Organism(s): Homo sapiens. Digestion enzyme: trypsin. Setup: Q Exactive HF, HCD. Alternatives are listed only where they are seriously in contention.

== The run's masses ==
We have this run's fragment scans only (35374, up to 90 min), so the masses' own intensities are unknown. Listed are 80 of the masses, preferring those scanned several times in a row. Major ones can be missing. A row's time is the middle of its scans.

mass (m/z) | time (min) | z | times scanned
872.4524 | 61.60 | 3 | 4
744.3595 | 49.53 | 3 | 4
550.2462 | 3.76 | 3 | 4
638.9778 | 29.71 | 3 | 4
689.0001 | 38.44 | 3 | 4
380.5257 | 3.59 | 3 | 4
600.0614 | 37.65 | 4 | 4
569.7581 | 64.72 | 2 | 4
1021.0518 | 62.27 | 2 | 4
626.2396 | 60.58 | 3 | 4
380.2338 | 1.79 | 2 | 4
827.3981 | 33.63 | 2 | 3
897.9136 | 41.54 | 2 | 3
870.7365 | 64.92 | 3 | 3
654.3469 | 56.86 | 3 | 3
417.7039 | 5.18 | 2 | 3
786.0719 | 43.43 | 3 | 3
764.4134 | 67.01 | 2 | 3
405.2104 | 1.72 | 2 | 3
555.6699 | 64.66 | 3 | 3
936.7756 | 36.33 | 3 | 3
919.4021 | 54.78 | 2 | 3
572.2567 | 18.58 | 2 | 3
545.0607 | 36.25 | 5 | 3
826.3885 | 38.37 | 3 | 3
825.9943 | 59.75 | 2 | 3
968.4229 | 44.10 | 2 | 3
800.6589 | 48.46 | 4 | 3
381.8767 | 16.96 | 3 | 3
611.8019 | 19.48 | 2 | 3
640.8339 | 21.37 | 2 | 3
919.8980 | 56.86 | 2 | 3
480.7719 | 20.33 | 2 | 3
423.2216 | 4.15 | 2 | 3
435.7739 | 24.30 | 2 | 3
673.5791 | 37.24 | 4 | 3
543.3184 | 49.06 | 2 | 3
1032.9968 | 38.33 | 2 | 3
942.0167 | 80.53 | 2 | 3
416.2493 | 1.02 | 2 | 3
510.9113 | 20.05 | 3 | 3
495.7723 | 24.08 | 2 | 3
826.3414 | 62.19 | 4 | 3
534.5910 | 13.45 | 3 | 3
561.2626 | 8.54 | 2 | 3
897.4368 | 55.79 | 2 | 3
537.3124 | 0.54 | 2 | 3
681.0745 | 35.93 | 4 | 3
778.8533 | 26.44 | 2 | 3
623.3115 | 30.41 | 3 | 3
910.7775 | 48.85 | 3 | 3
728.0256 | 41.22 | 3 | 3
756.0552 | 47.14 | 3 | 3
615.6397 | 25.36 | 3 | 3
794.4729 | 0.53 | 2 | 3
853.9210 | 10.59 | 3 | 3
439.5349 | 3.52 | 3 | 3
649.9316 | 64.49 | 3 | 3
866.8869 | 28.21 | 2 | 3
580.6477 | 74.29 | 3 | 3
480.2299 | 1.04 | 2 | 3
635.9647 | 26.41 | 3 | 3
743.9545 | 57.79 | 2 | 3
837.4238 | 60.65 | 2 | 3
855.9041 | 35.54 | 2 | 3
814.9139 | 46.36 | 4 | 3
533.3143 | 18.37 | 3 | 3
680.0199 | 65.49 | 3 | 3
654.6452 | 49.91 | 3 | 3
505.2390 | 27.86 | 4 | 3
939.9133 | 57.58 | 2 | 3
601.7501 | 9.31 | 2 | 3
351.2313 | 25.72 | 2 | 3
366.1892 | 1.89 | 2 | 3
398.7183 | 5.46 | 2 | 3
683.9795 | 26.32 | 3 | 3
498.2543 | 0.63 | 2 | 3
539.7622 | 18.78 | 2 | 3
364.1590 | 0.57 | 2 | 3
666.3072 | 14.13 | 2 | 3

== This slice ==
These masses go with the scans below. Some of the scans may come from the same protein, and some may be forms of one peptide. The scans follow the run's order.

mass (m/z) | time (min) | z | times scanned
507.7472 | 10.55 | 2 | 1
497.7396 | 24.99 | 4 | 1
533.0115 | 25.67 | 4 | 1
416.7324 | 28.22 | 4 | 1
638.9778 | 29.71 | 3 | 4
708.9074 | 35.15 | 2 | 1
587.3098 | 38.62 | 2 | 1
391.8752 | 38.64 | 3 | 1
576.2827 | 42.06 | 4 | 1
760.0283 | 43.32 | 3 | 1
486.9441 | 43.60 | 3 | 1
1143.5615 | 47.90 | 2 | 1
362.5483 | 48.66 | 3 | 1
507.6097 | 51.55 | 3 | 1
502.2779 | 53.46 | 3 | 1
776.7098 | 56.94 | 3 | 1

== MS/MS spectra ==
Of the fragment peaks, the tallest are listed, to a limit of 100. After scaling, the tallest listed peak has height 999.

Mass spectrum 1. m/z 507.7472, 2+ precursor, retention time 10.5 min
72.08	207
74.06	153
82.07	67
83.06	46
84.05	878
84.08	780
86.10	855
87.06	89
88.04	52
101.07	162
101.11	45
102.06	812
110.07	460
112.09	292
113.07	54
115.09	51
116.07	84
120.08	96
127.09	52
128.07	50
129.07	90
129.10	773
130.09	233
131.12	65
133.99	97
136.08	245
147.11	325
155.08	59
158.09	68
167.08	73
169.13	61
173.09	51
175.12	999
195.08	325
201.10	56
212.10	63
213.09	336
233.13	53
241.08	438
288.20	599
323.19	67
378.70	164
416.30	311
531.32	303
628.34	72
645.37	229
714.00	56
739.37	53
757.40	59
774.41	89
Annotated peaks:
175.12,y1 +R
288.20,y2 +L
416.30,y3 +K
531.32,y4 +D
645.37,y5 +N
323.19,y5^2
774.41,y6 +E
241.08,b2 +(-17.03)-QE
158.09,y1-NH3
628.34,y5-NH3
757.40,y6-NH3
378.70,y6-H2O^2
84.05,a1
213.09,a2
84.08,imm K-NH3
86.10,imm L/I
87.06,imm N
88.04,imm D
101.07,imm Q
101.11,imm K
102.06,imm E
112.09,imm R-NH3
Leading candidate: (-17.03)-QEENDKLR
Certainty: 99%

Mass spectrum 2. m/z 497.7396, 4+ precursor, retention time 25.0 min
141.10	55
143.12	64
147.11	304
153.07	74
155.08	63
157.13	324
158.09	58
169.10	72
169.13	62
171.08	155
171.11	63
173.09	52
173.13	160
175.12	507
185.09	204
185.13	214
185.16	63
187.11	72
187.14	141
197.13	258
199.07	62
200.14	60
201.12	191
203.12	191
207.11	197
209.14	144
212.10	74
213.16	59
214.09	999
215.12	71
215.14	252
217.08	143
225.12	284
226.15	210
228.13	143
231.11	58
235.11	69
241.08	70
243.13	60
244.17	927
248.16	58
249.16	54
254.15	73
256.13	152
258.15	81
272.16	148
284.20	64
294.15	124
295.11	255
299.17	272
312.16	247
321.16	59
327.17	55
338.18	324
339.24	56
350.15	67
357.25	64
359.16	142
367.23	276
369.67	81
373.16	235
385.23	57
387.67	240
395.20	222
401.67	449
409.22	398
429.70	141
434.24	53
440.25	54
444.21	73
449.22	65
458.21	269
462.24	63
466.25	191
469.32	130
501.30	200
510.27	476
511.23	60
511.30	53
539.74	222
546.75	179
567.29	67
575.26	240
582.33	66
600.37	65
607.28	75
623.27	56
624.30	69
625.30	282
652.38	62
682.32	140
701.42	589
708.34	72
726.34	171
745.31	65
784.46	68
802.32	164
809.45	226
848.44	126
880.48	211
Annotated peaks:
175.12,y1 +R
338.18,y2 +Y
409.22,y3 +A
510.27,y4 +T
625.30,y5 +D
726.34,y6 +T
449.22,y15^4
802.32,b6
401.67,b6^2
458.21,b7^2 +I
539.74,b8^2 +Y
575.26,b9^2 +A
682.32,b11^2 +IT
158.09,y1-NH3
321.16,y2-NH3
607.28,y5-H2O
708.34,y6-H2O
Leading candidate: (+57.02)-HEM(+15.99)PPHIYAITDTAYR
Certainty: 40%
Other candidates: HEM(+15.99)PPH(+57.02)IYAITDTAYR (confidence 20%); H(+57.02)EM(+15.99)PPHIYAITDTAYR (confidence 10%); none of these (confidence 30%)
Positional isomers that this scan does not fully resolve.

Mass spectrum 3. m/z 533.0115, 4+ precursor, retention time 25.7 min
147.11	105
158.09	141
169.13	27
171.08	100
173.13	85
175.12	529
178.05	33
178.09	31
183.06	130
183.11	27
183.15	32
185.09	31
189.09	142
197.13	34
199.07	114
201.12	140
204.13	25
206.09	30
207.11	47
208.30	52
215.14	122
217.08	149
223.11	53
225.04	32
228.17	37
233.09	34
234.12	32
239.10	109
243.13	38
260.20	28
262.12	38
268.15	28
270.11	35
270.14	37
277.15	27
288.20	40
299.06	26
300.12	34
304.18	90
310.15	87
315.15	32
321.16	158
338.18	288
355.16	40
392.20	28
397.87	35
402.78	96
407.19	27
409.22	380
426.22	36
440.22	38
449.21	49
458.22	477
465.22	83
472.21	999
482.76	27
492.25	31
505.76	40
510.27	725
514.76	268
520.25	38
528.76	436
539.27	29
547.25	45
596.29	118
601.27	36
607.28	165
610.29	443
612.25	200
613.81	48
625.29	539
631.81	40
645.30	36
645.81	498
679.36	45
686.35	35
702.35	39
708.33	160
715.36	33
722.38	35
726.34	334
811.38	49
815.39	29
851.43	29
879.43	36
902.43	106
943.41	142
Annotated peaks:
175.12,y1 +R
338.18,y2 +Y
409.22,y3 +A
510.27,y4 +T
625.29,y5 +D
726.34,y6 +T
465.22,b3 +(+42.01)-RHE
612.25,b4 +M(+15.99)
355.16,b5^2 +P
943.41,b7 +PH
472.21,b7^2
315.15,b7^3
528.76,b8^2 +I
610.29,b9^2 +Y
407.19,b9^3
645.81,b10^2 +A
702.35,b11^2 +I
158.09,y1-NH3
321.16,y2-NH3
392.20,y3-NH3
607.28,y5-H2O
708.33,y6-H2O
189.09,internal TD-CO
197.13,internal IT-H2O
199.07,internal TD-H2O
215.14,internal IT
217.08,internal TD
277.15,internal IY
679.36,internal PPHIYA
Leading candidate: (+42.01)-RHEM(+15.99)PPHIYAITDTAYR
Certainty: 80%
Other candidates: none of these (confidence 20%)

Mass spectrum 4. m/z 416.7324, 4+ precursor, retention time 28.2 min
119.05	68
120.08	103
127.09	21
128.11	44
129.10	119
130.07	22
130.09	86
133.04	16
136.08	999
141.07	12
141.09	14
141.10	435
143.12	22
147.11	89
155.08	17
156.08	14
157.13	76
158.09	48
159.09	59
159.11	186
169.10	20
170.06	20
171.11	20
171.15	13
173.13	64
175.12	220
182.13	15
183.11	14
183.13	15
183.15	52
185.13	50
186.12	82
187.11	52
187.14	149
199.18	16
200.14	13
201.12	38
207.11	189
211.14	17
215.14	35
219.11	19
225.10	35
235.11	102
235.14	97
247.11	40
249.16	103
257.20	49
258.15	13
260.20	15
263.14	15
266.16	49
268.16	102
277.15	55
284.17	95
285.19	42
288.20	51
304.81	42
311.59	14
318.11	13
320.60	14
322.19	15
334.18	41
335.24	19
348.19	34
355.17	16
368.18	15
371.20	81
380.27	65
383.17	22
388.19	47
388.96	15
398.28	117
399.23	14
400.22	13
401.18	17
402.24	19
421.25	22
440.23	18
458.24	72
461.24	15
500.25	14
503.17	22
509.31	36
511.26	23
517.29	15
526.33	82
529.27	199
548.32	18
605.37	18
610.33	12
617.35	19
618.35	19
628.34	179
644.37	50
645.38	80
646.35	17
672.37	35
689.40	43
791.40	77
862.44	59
Annotated peaks:
147.11,y1 +K
284.17,y2 +H
371.20,y3 +S
458.24,y4 +S
529.27,y5 +A
628.34,y6 +V
791.40,y7 +Y
862.44,y8 +A
186.12,b1 +(+57.02)-K
285.19,b2 +V
398.28,b3 +I
526.33,b4 +Q
689.40,b5 +Y
129.10,y1-H2O
130.09,y1-NH3
266.16,y2-H2O
440.23,y4-H2O
511.26,y5-H2O
610.33,y6-H2O
268.16,b2-NH3
380.27,b3-H2O
509.31,b4-NH3
672.37,b5-NH3
257.20,a2
143.12,internal VA-CO
157.13,internal LA-CO
171.11,internal VA
185.13,internal LA
207.11,internal AY-CO
225.10,internal SH
235.11,internal AY
235.14,internal YV-CO
249.16,internal YL-CO
258.15,internal VAS
263.14,internal YV
277.15,internal YL
334.18,internal AYV
348.19,internal YLA
383.17,internal ASSH
136.08,imm Y
Leading candidate: (+57.02)-KVIQYLAYVASSHK
Certainty: 80%
Other candidates: K(+57.02)VIQYLAYVASSHK (confidence 5%)
Positional isomers that this scan does not fully resolve.

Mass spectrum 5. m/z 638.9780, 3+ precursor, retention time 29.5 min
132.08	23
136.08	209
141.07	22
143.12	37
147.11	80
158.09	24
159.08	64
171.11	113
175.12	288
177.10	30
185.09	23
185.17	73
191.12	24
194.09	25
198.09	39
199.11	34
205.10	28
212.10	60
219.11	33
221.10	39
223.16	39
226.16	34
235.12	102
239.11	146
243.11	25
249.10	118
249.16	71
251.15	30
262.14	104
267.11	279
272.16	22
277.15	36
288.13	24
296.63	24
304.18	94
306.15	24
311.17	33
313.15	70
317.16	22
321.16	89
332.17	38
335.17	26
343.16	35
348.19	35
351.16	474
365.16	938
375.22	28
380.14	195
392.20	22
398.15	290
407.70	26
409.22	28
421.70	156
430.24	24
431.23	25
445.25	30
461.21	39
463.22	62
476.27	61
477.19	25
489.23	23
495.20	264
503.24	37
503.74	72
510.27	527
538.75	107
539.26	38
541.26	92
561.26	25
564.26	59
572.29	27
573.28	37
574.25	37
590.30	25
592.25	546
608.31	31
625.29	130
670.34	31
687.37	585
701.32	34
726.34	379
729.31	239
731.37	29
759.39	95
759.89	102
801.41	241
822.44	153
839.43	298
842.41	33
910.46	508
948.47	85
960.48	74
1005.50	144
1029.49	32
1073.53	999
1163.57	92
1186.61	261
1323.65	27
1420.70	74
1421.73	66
Annotated peaks:
175.12,y1 +R
409.22,y3 +AY
510.27,y4 +T
625.29,y5 +D
313.15,y5^2
726.34,y6 +T
839.43,y7 +I
910.46,y8 +A
1073.53,y9 +Y
1186.61,y10 +I
759.39,y13^2 +PPH
267.11,b2 +HE
398.15,b3 +M
495.20,b4 +P
592.25,b5 +P
296.63,b5^2
729.31,b6 +H
365.16,b6^2
842.41,b7 +I
421.70,b7^2
503.24,b8^2 +Y
538.75,b9^2 +A
158.09,y1-NH3
321.16,y2-NH3
249.10,b2-H2O
380.14,b3-H2O
477.19,b4-H2O
239.11,a2
564.26,a5
701.32,a6
223.16,internal HI-CO
235.12,internal PH
249.16,internal IY-CO
251.15,internal HI
277.15,internal IY
332.17,internal PPH
348.19,internal IYA
445.25,internal PPHI
136.08,imm Y
759.89,y13^2+i
Leading candidate: HEMPPHIYAITDTAYR
Certainty: 99%

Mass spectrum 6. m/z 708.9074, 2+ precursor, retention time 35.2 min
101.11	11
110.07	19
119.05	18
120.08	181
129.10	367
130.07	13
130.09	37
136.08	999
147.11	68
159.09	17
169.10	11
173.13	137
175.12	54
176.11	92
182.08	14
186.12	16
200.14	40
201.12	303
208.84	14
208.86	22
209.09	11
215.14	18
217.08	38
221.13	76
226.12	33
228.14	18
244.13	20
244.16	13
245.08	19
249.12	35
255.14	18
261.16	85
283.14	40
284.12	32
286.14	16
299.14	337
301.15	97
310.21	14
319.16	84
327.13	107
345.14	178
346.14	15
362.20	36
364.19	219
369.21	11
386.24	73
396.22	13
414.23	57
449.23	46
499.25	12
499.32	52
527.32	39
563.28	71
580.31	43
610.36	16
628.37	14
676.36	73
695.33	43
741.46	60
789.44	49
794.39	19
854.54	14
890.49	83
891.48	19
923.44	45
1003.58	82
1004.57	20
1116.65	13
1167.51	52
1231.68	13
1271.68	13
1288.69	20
Annotated peaks:
147.11,y1 +K
261.16,y2 +N
362.20,y3 +T
449.23,y4 +S
563.28,y5 +N
676.36,y6 +L
789.44,y7 +L
890.49,y8 +T
1003.58,y9 +L
1116.65,y10 +I
1231.68,y11 +D
186.12,b2 +KG
301.15,b3 +D
414.23,b4 +I
527.32,b5 +L
628.37,b6 +T
741.46,b7 +L
854.54,b8 +L
129.10,y1-H2O
130.09,y1-NH3
244.13,y2-NH3
1271.68,y12-NH3
169.10,b2-NH3
283.14,b3-H2O
284.12,b3-NH3
396.22,b4-H2O
610.36,b6-H2O
101.11,a1
386.24,a4
499.32,a5
286.14,internal GDI
Leading candidate: KGDILTLLNSTNK
Certainty: 99%

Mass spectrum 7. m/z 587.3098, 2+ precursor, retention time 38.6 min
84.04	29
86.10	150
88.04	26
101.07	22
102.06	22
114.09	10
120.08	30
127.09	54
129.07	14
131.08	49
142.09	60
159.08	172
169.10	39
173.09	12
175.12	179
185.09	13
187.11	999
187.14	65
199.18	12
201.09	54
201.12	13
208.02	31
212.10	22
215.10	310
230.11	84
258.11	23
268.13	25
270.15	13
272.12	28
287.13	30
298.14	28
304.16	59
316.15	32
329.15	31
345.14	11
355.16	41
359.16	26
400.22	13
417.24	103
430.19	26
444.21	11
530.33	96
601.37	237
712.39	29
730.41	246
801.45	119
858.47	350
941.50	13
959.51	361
Annotated peaks:
175.12,y1 +R
304.16,y2 +E
417.24,y3 +L
530.33,y4 +L
601.37,y5 +A
730.41,y6 +E
801.45,y7 +A
858.47,y8 +G
959.51,y9 +T
215.10,b2 +DV
316.15,b3 +T
444.21,b5 +GA
287.13,y2-NH3
400.22,y3-NH3
712.39,y6-H2O
941.50,y9-H2O
298.14,b3-H2O
355.16,b4-H2O
88.04,a1
187.11,a2
101.07,internal GA-CO
129.07,internal GA
131.08,internal TG-CO
159.08,internal TG
173.09,internal AE-CO
201.09,internal AE
201.12,internal VT
212.10,internal TGA-H2O
230.11,internal TGA
258.11,internal GAE
272.12,internal AEA
329.15,internal GAEA
359.16,internal TGAE
84.04,imm E-H2O
86.10,imm L/I
102.06,imm E
Leading candidate: DVTGAEALLER
Certainty: 99%

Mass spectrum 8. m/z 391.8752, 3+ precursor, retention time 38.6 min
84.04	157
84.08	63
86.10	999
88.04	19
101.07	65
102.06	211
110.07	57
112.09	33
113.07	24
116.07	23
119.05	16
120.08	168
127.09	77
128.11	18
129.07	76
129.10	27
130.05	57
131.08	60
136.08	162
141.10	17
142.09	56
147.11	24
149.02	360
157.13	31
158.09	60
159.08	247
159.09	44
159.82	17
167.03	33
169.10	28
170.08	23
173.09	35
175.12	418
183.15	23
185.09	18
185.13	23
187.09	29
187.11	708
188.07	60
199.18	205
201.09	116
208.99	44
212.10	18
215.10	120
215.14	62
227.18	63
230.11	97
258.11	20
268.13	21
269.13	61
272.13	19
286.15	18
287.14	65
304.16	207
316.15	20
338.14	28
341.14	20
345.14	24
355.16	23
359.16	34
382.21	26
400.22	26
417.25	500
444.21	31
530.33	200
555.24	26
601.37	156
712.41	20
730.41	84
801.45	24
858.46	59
The same neutral mass as scan 7, in a different charge state and at about the same time. Shared peaks include that scan's y1, y2, y3, y4, y5, y6, y7 and y8.
Annotated peaks:
175.12,y1 +R
304.16,y2 +E
417.25,y3 +L
530.33,y4 +L
601.37,y5 +A
730.41,y6 +E
801.45,y7 +A
858.46,y8 +G
215.10,b2 +DV
316.15,b3 +T
444.21,b5 +GA
158.09,y1-NH3
286.15,y2-H2O
287.14,y2-NH3
712.41,y6-H2O
355.16,b4-H2O
555.24,b6-H2O
88.04,a1
187.11,a2
101.07,internal GA-CO
129.07,internal GA
131.08,internal TG-CO
157.13,internal AL-CO
159.08,internal TG
173.09,internal AE-CO
185.13,internal AL
199.18,internal LL-CO
201.09,internal AE
212.10,internal TGA-H2O
227.18,internal LL
230.11,internal TGA
258.11,internal GAE
272.13,internal AEA
359.16,internal TGAE
84.04,imm E-H2O
86.10,imm L/I
102.06,imm E
112.09,imm R-NH3
Leading candidate: DVTGAEALLER
Certainty: 99%

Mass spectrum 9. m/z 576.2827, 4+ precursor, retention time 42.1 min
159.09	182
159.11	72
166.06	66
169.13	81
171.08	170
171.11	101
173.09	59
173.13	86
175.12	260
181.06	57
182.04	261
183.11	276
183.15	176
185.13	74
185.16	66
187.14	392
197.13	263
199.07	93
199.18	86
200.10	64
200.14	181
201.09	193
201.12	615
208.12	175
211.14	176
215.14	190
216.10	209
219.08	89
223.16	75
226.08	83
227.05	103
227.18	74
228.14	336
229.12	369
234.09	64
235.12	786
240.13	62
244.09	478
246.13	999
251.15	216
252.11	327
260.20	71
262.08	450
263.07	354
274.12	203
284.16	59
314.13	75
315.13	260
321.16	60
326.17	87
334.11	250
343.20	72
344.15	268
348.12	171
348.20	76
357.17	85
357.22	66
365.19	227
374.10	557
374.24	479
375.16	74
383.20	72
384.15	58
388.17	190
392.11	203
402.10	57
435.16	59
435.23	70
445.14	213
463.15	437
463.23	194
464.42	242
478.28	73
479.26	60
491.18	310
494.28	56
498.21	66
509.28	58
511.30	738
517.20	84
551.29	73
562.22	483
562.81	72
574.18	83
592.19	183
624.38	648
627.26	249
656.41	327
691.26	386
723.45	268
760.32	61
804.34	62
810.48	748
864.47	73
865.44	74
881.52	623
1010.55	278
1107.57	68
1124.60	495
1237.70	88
Annotated peaks:
260.20,y2 +LK
374.24,y3 +N
511.30,y4 +H
624.38,y5 +L
723.45,y6 +V
810.48,y7 +S
881.52,y8 +A
1010.55,y9 +E
1124.60,y10 +N
562.81,y10^2
1237.70,y11 +L
229.12,b2 +VE
344.15,b3 +D
491.18,b4 +M(+15.99)
562.22,b5 +A
691.26,b6 +E
804.34,b7 +L
357.22,y3-NH3
494.28,y4-NH3
1107.57,y10-NH3
627.26,b6-CH4SO
201.12,a2
315.13,internal NEA
334.11,internal DM(+15.99)A
348.12,internal M(+15.99)AE
365.19,internal LHN
374.10,internal EDM(+15.99)-H2O
388.17,internal C(+57.02)LN
392.11,internal EDM(+15.99)
463.15,internal EDM(+15.99)A
478.28,internal LHNL
Leading candidate: VEDM(+15.99)AELTC(+57.02)LNEASVLHNLK
Certainty: 99%

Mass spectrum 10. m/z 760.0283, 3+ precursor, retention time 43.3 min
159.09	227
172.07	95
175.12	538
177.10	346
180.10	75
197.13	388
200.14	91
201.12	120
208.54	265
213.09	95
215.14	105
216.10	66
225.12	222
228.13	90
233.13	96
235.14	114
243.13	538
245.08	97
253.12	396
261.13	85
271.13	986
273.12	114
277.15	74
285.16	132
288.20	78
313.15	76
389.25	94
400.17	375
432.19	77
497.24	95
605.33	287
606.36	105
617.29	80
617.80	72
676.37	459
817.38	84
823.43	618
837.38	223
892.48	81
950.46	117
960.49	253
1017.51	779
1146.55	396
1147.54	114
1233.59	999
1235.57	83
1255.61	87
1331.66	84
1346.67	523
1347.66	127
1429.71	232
Annotated peaks:
175.12,y1 +R
288.20,y2 +I
389.25,y3 +T
605.33,y5 +SE
676.37,y6 +A
823.43,y7 +F
960.49,y8 +H
1017.51,y9 +G
1146.55,y10 +E
1233.59,y11 +S
1346.67,y12 +I
271.13,b2 +(+42.01)-LD
400.17,b3 +E
837.38,b15^2
1429.71,y13-CH4SO
253.12,b2-H2O
243.13,a2
172.07,internal GN
197.13,internal TI-H2O
200.14,internal NL-CO
201.12,internal IS
215.14,internal TI
228.13,internal NL
233.13,internal LM(+15.99)-CO
245.08,internal DE
261.13,internal LM(+15.99)
273.12,internal TGN
285.16,internal GNL
432.19,internal GNLM(+15.99)
Leading candidate: (+42.01)-LDETGNLM(+15.99)ISEGHFASETIR
Certainty: 85%
Other candidates: none of these (confidence 15%)

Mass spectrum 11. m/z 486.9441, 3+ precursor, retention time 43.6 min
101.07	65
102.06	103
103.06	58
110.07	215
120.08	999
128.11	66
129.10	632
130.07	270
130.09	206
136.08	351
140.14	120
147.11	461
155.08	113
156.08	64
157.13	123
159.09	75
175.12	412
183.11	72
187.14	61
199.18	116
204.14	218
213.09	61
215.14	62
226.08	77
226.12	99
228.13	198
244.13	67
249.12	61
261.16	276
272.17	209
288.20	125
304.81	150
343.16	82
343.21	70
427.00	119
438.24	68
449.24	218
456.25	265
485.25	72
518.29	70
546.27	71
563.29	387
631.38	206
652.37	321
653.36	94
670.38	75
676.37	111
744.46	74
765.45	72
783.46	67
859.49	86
Relative to scan 6, the neutral mass is about 42.01 Da heavier. Shared peaks include that scan's y1, y2, y4, y5 and y6. Shifted by that mass: that scan's b2 to 228.13, b3 to 343.16, b4 to 456.25, b6 to 670.38, b7 to 783.46.
Annotated peaks:
147.11,y1 +K
261.16,y2 +N
449.24,y4 +ST
563.29,y5 +N
676.37,y6 +L
228.13,b2 +(+42.01)-KG
343.16,b3 +D
456.25,b4 +I
670.38,b6 +LT
783.46,b7 +L
129.10,y1-H2O
130.09,y1-NH3
244.13,y2-NH3
438.24,b4-H2O
652.37,b6-H2O
765.45,b7-H2O
Leading candidate: (+42.01)-KGDILTLLNSTNK
Certainty: 85%
Other candidates: none of these (confidence 15%)

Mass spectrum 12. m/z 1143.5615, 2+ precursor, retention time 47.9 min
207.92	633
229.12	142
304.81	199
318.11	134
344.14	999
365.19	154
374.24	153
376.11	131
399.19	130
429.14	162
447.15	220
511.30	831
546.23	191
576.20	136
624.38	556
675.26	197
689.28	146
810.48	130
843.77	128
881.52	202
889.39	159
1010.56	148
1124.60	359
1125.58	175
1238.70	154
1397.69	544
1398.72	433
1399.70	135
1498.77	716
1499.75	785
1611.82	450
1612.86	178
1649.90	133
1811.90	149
Against scan 9, this peptide measures about 15.99 Da lighter. The peaks in common include scan 9's b3, y3, y4, y5, y7, y8, y9 and y10. Shifted by that mass: scan 9's b5 to 546.23.
Annotated peaks:
374.24,y3 +NLK
511.30,y4 +H
624.38,y5 +L
810.48,y7 +SV
881.52,y8 +A
1010.56,y9 +E
1124.60,y10 +N
1498.77,y13 +TC(+57.02)L
229.12,b2 +VE
344.14,b3 +D
546.23,b5 +MA
889.39,b8 +ELT
318.11,internal DMA
365.19,internal LHN
376.11,internal EDM
447.15,internal EDMA
Leading candidate: VEDMAELTC(+57.02)LNEASVLHNLK
Certainty: 99%

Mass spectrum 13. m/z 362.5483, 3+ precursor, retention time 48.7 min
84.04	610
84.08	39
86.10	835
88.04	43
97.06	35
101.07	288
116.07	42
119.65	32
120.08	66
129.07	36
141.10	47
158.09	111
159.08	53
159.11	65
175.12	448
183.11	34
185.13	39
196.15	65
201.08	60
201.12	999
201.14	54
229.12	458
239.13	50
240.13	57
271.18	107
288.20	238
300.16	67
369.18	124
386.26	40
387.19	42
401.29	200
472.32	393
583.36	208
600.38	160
Annotated peaks:
175.12,y1 +R
288.20,y2 +L
401.29,y3 +L
201.14,y3^2
472.32,y4 +A
600.38,y5 +Q
229.12,b2 +DL
300.16,b3 +A
387.19,b4 +S
158.09,y1-NH3
271.18,y2-NH3
583.36,y5-NH3
369.18,b4-H2O
88.04,a1
201.12,a2
159.08,internal AS
185.13,internal LA
84.04,imm Q-NH3
86.10,imm L/I
101.07,imm Q
Leading candidate: DLASVQALLR
Certainty: 99%

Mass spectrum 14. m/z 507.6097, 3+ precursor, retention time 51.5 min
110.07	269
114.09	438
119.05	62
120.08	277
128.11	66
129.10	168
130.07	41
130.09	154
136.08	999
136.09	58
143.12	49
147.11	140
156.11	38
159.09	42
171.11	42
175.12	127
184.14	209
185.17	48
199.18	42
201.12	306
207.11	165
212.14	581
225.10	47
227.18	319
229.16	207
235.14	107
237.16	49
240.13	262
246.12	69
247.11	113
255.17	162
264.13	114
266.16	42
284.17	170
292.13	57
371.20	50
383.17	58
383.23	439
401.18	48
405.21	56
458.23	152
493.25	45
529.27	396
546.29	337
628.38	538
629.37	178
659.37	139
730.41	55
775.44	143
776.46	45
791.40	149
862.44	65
Annotated peaks:
147.11,y1 +K
284.17,y2 +H
371.20,y3 +S
458.23,y4 +S
529.27,y5 +A
791.40,y7 +YV
862.44,y8 +A
255.17,b2 +(+42.01)-VI
383.23,b3 +Q
546.29,b4 +Y
659.37,b5 +L
730.41,b6 +A
129.10,y1-H2O
130.09,y1-NH3
266.16,y2-H2O
237.16,b2-H2O
114.09,a1
227.18,a2
143.12,internal VA-CO
171.11,internal VA
225.10,internal SH
264.13,internal QY-CO
292.13,internal QY
405.21,internal IQY
110.07,imm H
136.08,imm Y
Leading candidate: (+42.01)-VIQYLAYVASSHK
Certainty: 90%

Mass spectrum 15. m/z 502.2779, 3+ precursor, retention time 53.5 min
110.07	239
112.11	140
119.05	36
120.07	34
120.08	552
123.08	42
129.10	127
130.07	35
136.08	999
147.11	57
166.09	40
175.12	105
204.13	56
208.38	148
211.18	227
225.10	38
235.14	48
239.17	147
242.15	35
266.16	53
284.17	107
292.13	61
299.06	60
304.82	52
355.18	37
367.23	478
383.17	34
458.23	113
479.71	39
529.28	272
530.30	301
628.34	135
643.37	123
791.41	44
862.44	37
Compared with scan 14, this peptide measures about 16.00 Da lighter. The peaks in common include that scan's y1, y2, y4, y5, y7 and y8. Moved by the same mass: scan 14's b2 to 239.17, b3 to 367.23, b4 to 530.30, b5 to 643.37.
Annotated peaks:
147.11,y1 +K
284.17,y2 +H
458.23,y4 +SS
529.28,y5 +A
628.34,y6 +V
791.41,y7 +Y
862.44,y8 +A
239.17,b2 +(+26.02)-VI
367.23,b3 +Q
530.30,b4 +Y
643.37,b5 +L
129.10,y1-H2O
266.16,y2-H2O
211.18,a2
225.10,internal SH
242.15,internal IQ
292.13,internal QY
383.17,internal ASSH
110.07,imm H
136.08,imm Y
Leading candidate: (+26.02)-VIQYLAYVASSHK
Certainty: 90%

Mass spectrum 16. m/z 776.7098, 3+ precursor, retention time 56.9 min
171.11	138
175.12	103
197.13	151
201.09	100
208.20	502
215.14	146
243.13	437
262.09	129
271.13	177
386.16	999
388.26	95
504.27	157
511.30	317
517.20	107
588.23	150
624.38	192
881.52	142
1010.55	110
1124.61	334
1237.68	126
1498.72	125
Compared with scan 12, the neutral mass is about 42.00 Da heavier. Recurring here: that scan's y4, y5, y8, y9 and y10. Moved by the same mass: scan 12's b5 to 588.23.
Annotated peaks:
511.30,y4
624.38,y5 +L
881.52,y8 +ASV
1010.55,y9 +E
1124.61,y10 +N
1237.68,y11 +L
271.13,b2 +(+42.01)-VE
386.16,b3 +D
517.20,b4 +M
588.23,b5 +A
243.13,a2
197.13,internal LT-H2O
201.09,internal AE
215.14,internal LT
262.09,internal TC(+57.02)
Leading candidate: (+42.01)-VEDMAELTC(+57.02)LNEASVLHNLK
Certainty: 90%

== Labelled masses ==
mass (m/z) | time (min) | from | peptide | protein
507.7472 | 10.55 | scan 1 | (-17.03)-QEENDKLR | SPTAN1
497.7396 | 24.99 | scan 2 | (+57.02)-HEM(+15.99)PPHIYAITDTAYR (only a guess) | MYH9, if the peptide is right
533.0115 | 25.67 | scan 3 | (+42.01)-RHEM(+15.99)PPHIYAITDTAYR (uncertain) | MYH9, if the peptide is right
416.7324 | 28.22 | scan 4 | (+57.02)-KVIQYLAYVASSHK (site uncertain) | MYH9
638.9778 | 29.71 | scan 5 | HEMPPHIYAITDTAYR | MYH9
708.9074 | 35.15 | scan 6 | KGDILTLLNSTNK | SPTAN1
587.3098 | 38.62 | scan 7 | DVTGAEALLER | SPTAN1
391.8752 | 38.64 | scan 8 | DVTGAEALLER | SPTAN1
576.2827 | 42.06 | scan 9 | VEDM(+15.99)AELTC(+57.02)LNEASVLHNLK | MYH9 (or a close relative)
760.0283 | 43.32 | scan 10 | (+42.01)-LDETGNLM(+15.99)ISEGHFASETIR | SPTAN1
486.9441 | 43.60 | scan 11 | (+42.01)-KGDILTLLNSTNK | SPTAN1
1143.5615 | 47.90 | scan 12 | VEDMAELTC(+57.02)LNEASVLHNLK | MYH9 (or a close relative)
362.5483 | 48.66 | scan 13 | DLASVQALLR | SPTAN1
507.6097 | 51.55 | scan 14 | (+42.01)-VIQYLAYVASSHK | MYH9
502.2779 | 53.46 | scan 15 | (+26.02)-VIQYLAYVASSHK | MYH9
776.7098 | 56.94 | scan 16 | (+42.01)-VEDMAELTC(+57.02)LNEASVLHNLK | MYH9 (or a close relative)

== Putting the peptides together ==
- Scans 1, 6, 7, 8, 10, 11 and 13: 5 peptides of Spectrin alpha chain, non-erythrocytic 1 (SPTAN1, Q13813). These scans cover residues 102-121, 286-295, 990-1002, 1370-1380 and 2200-2207 of its 2472 residues.
- Scans 4, 5, 9, 12, 14, 15 and 16: 4 peptides of Myosin-9 (MYH9, P35579). These scans cover residues 83-102, 144-159 and 186-199 of its 1960 residues. 1 of the peptides could also come from a close relative. Scans 2 and 3 may belong here too.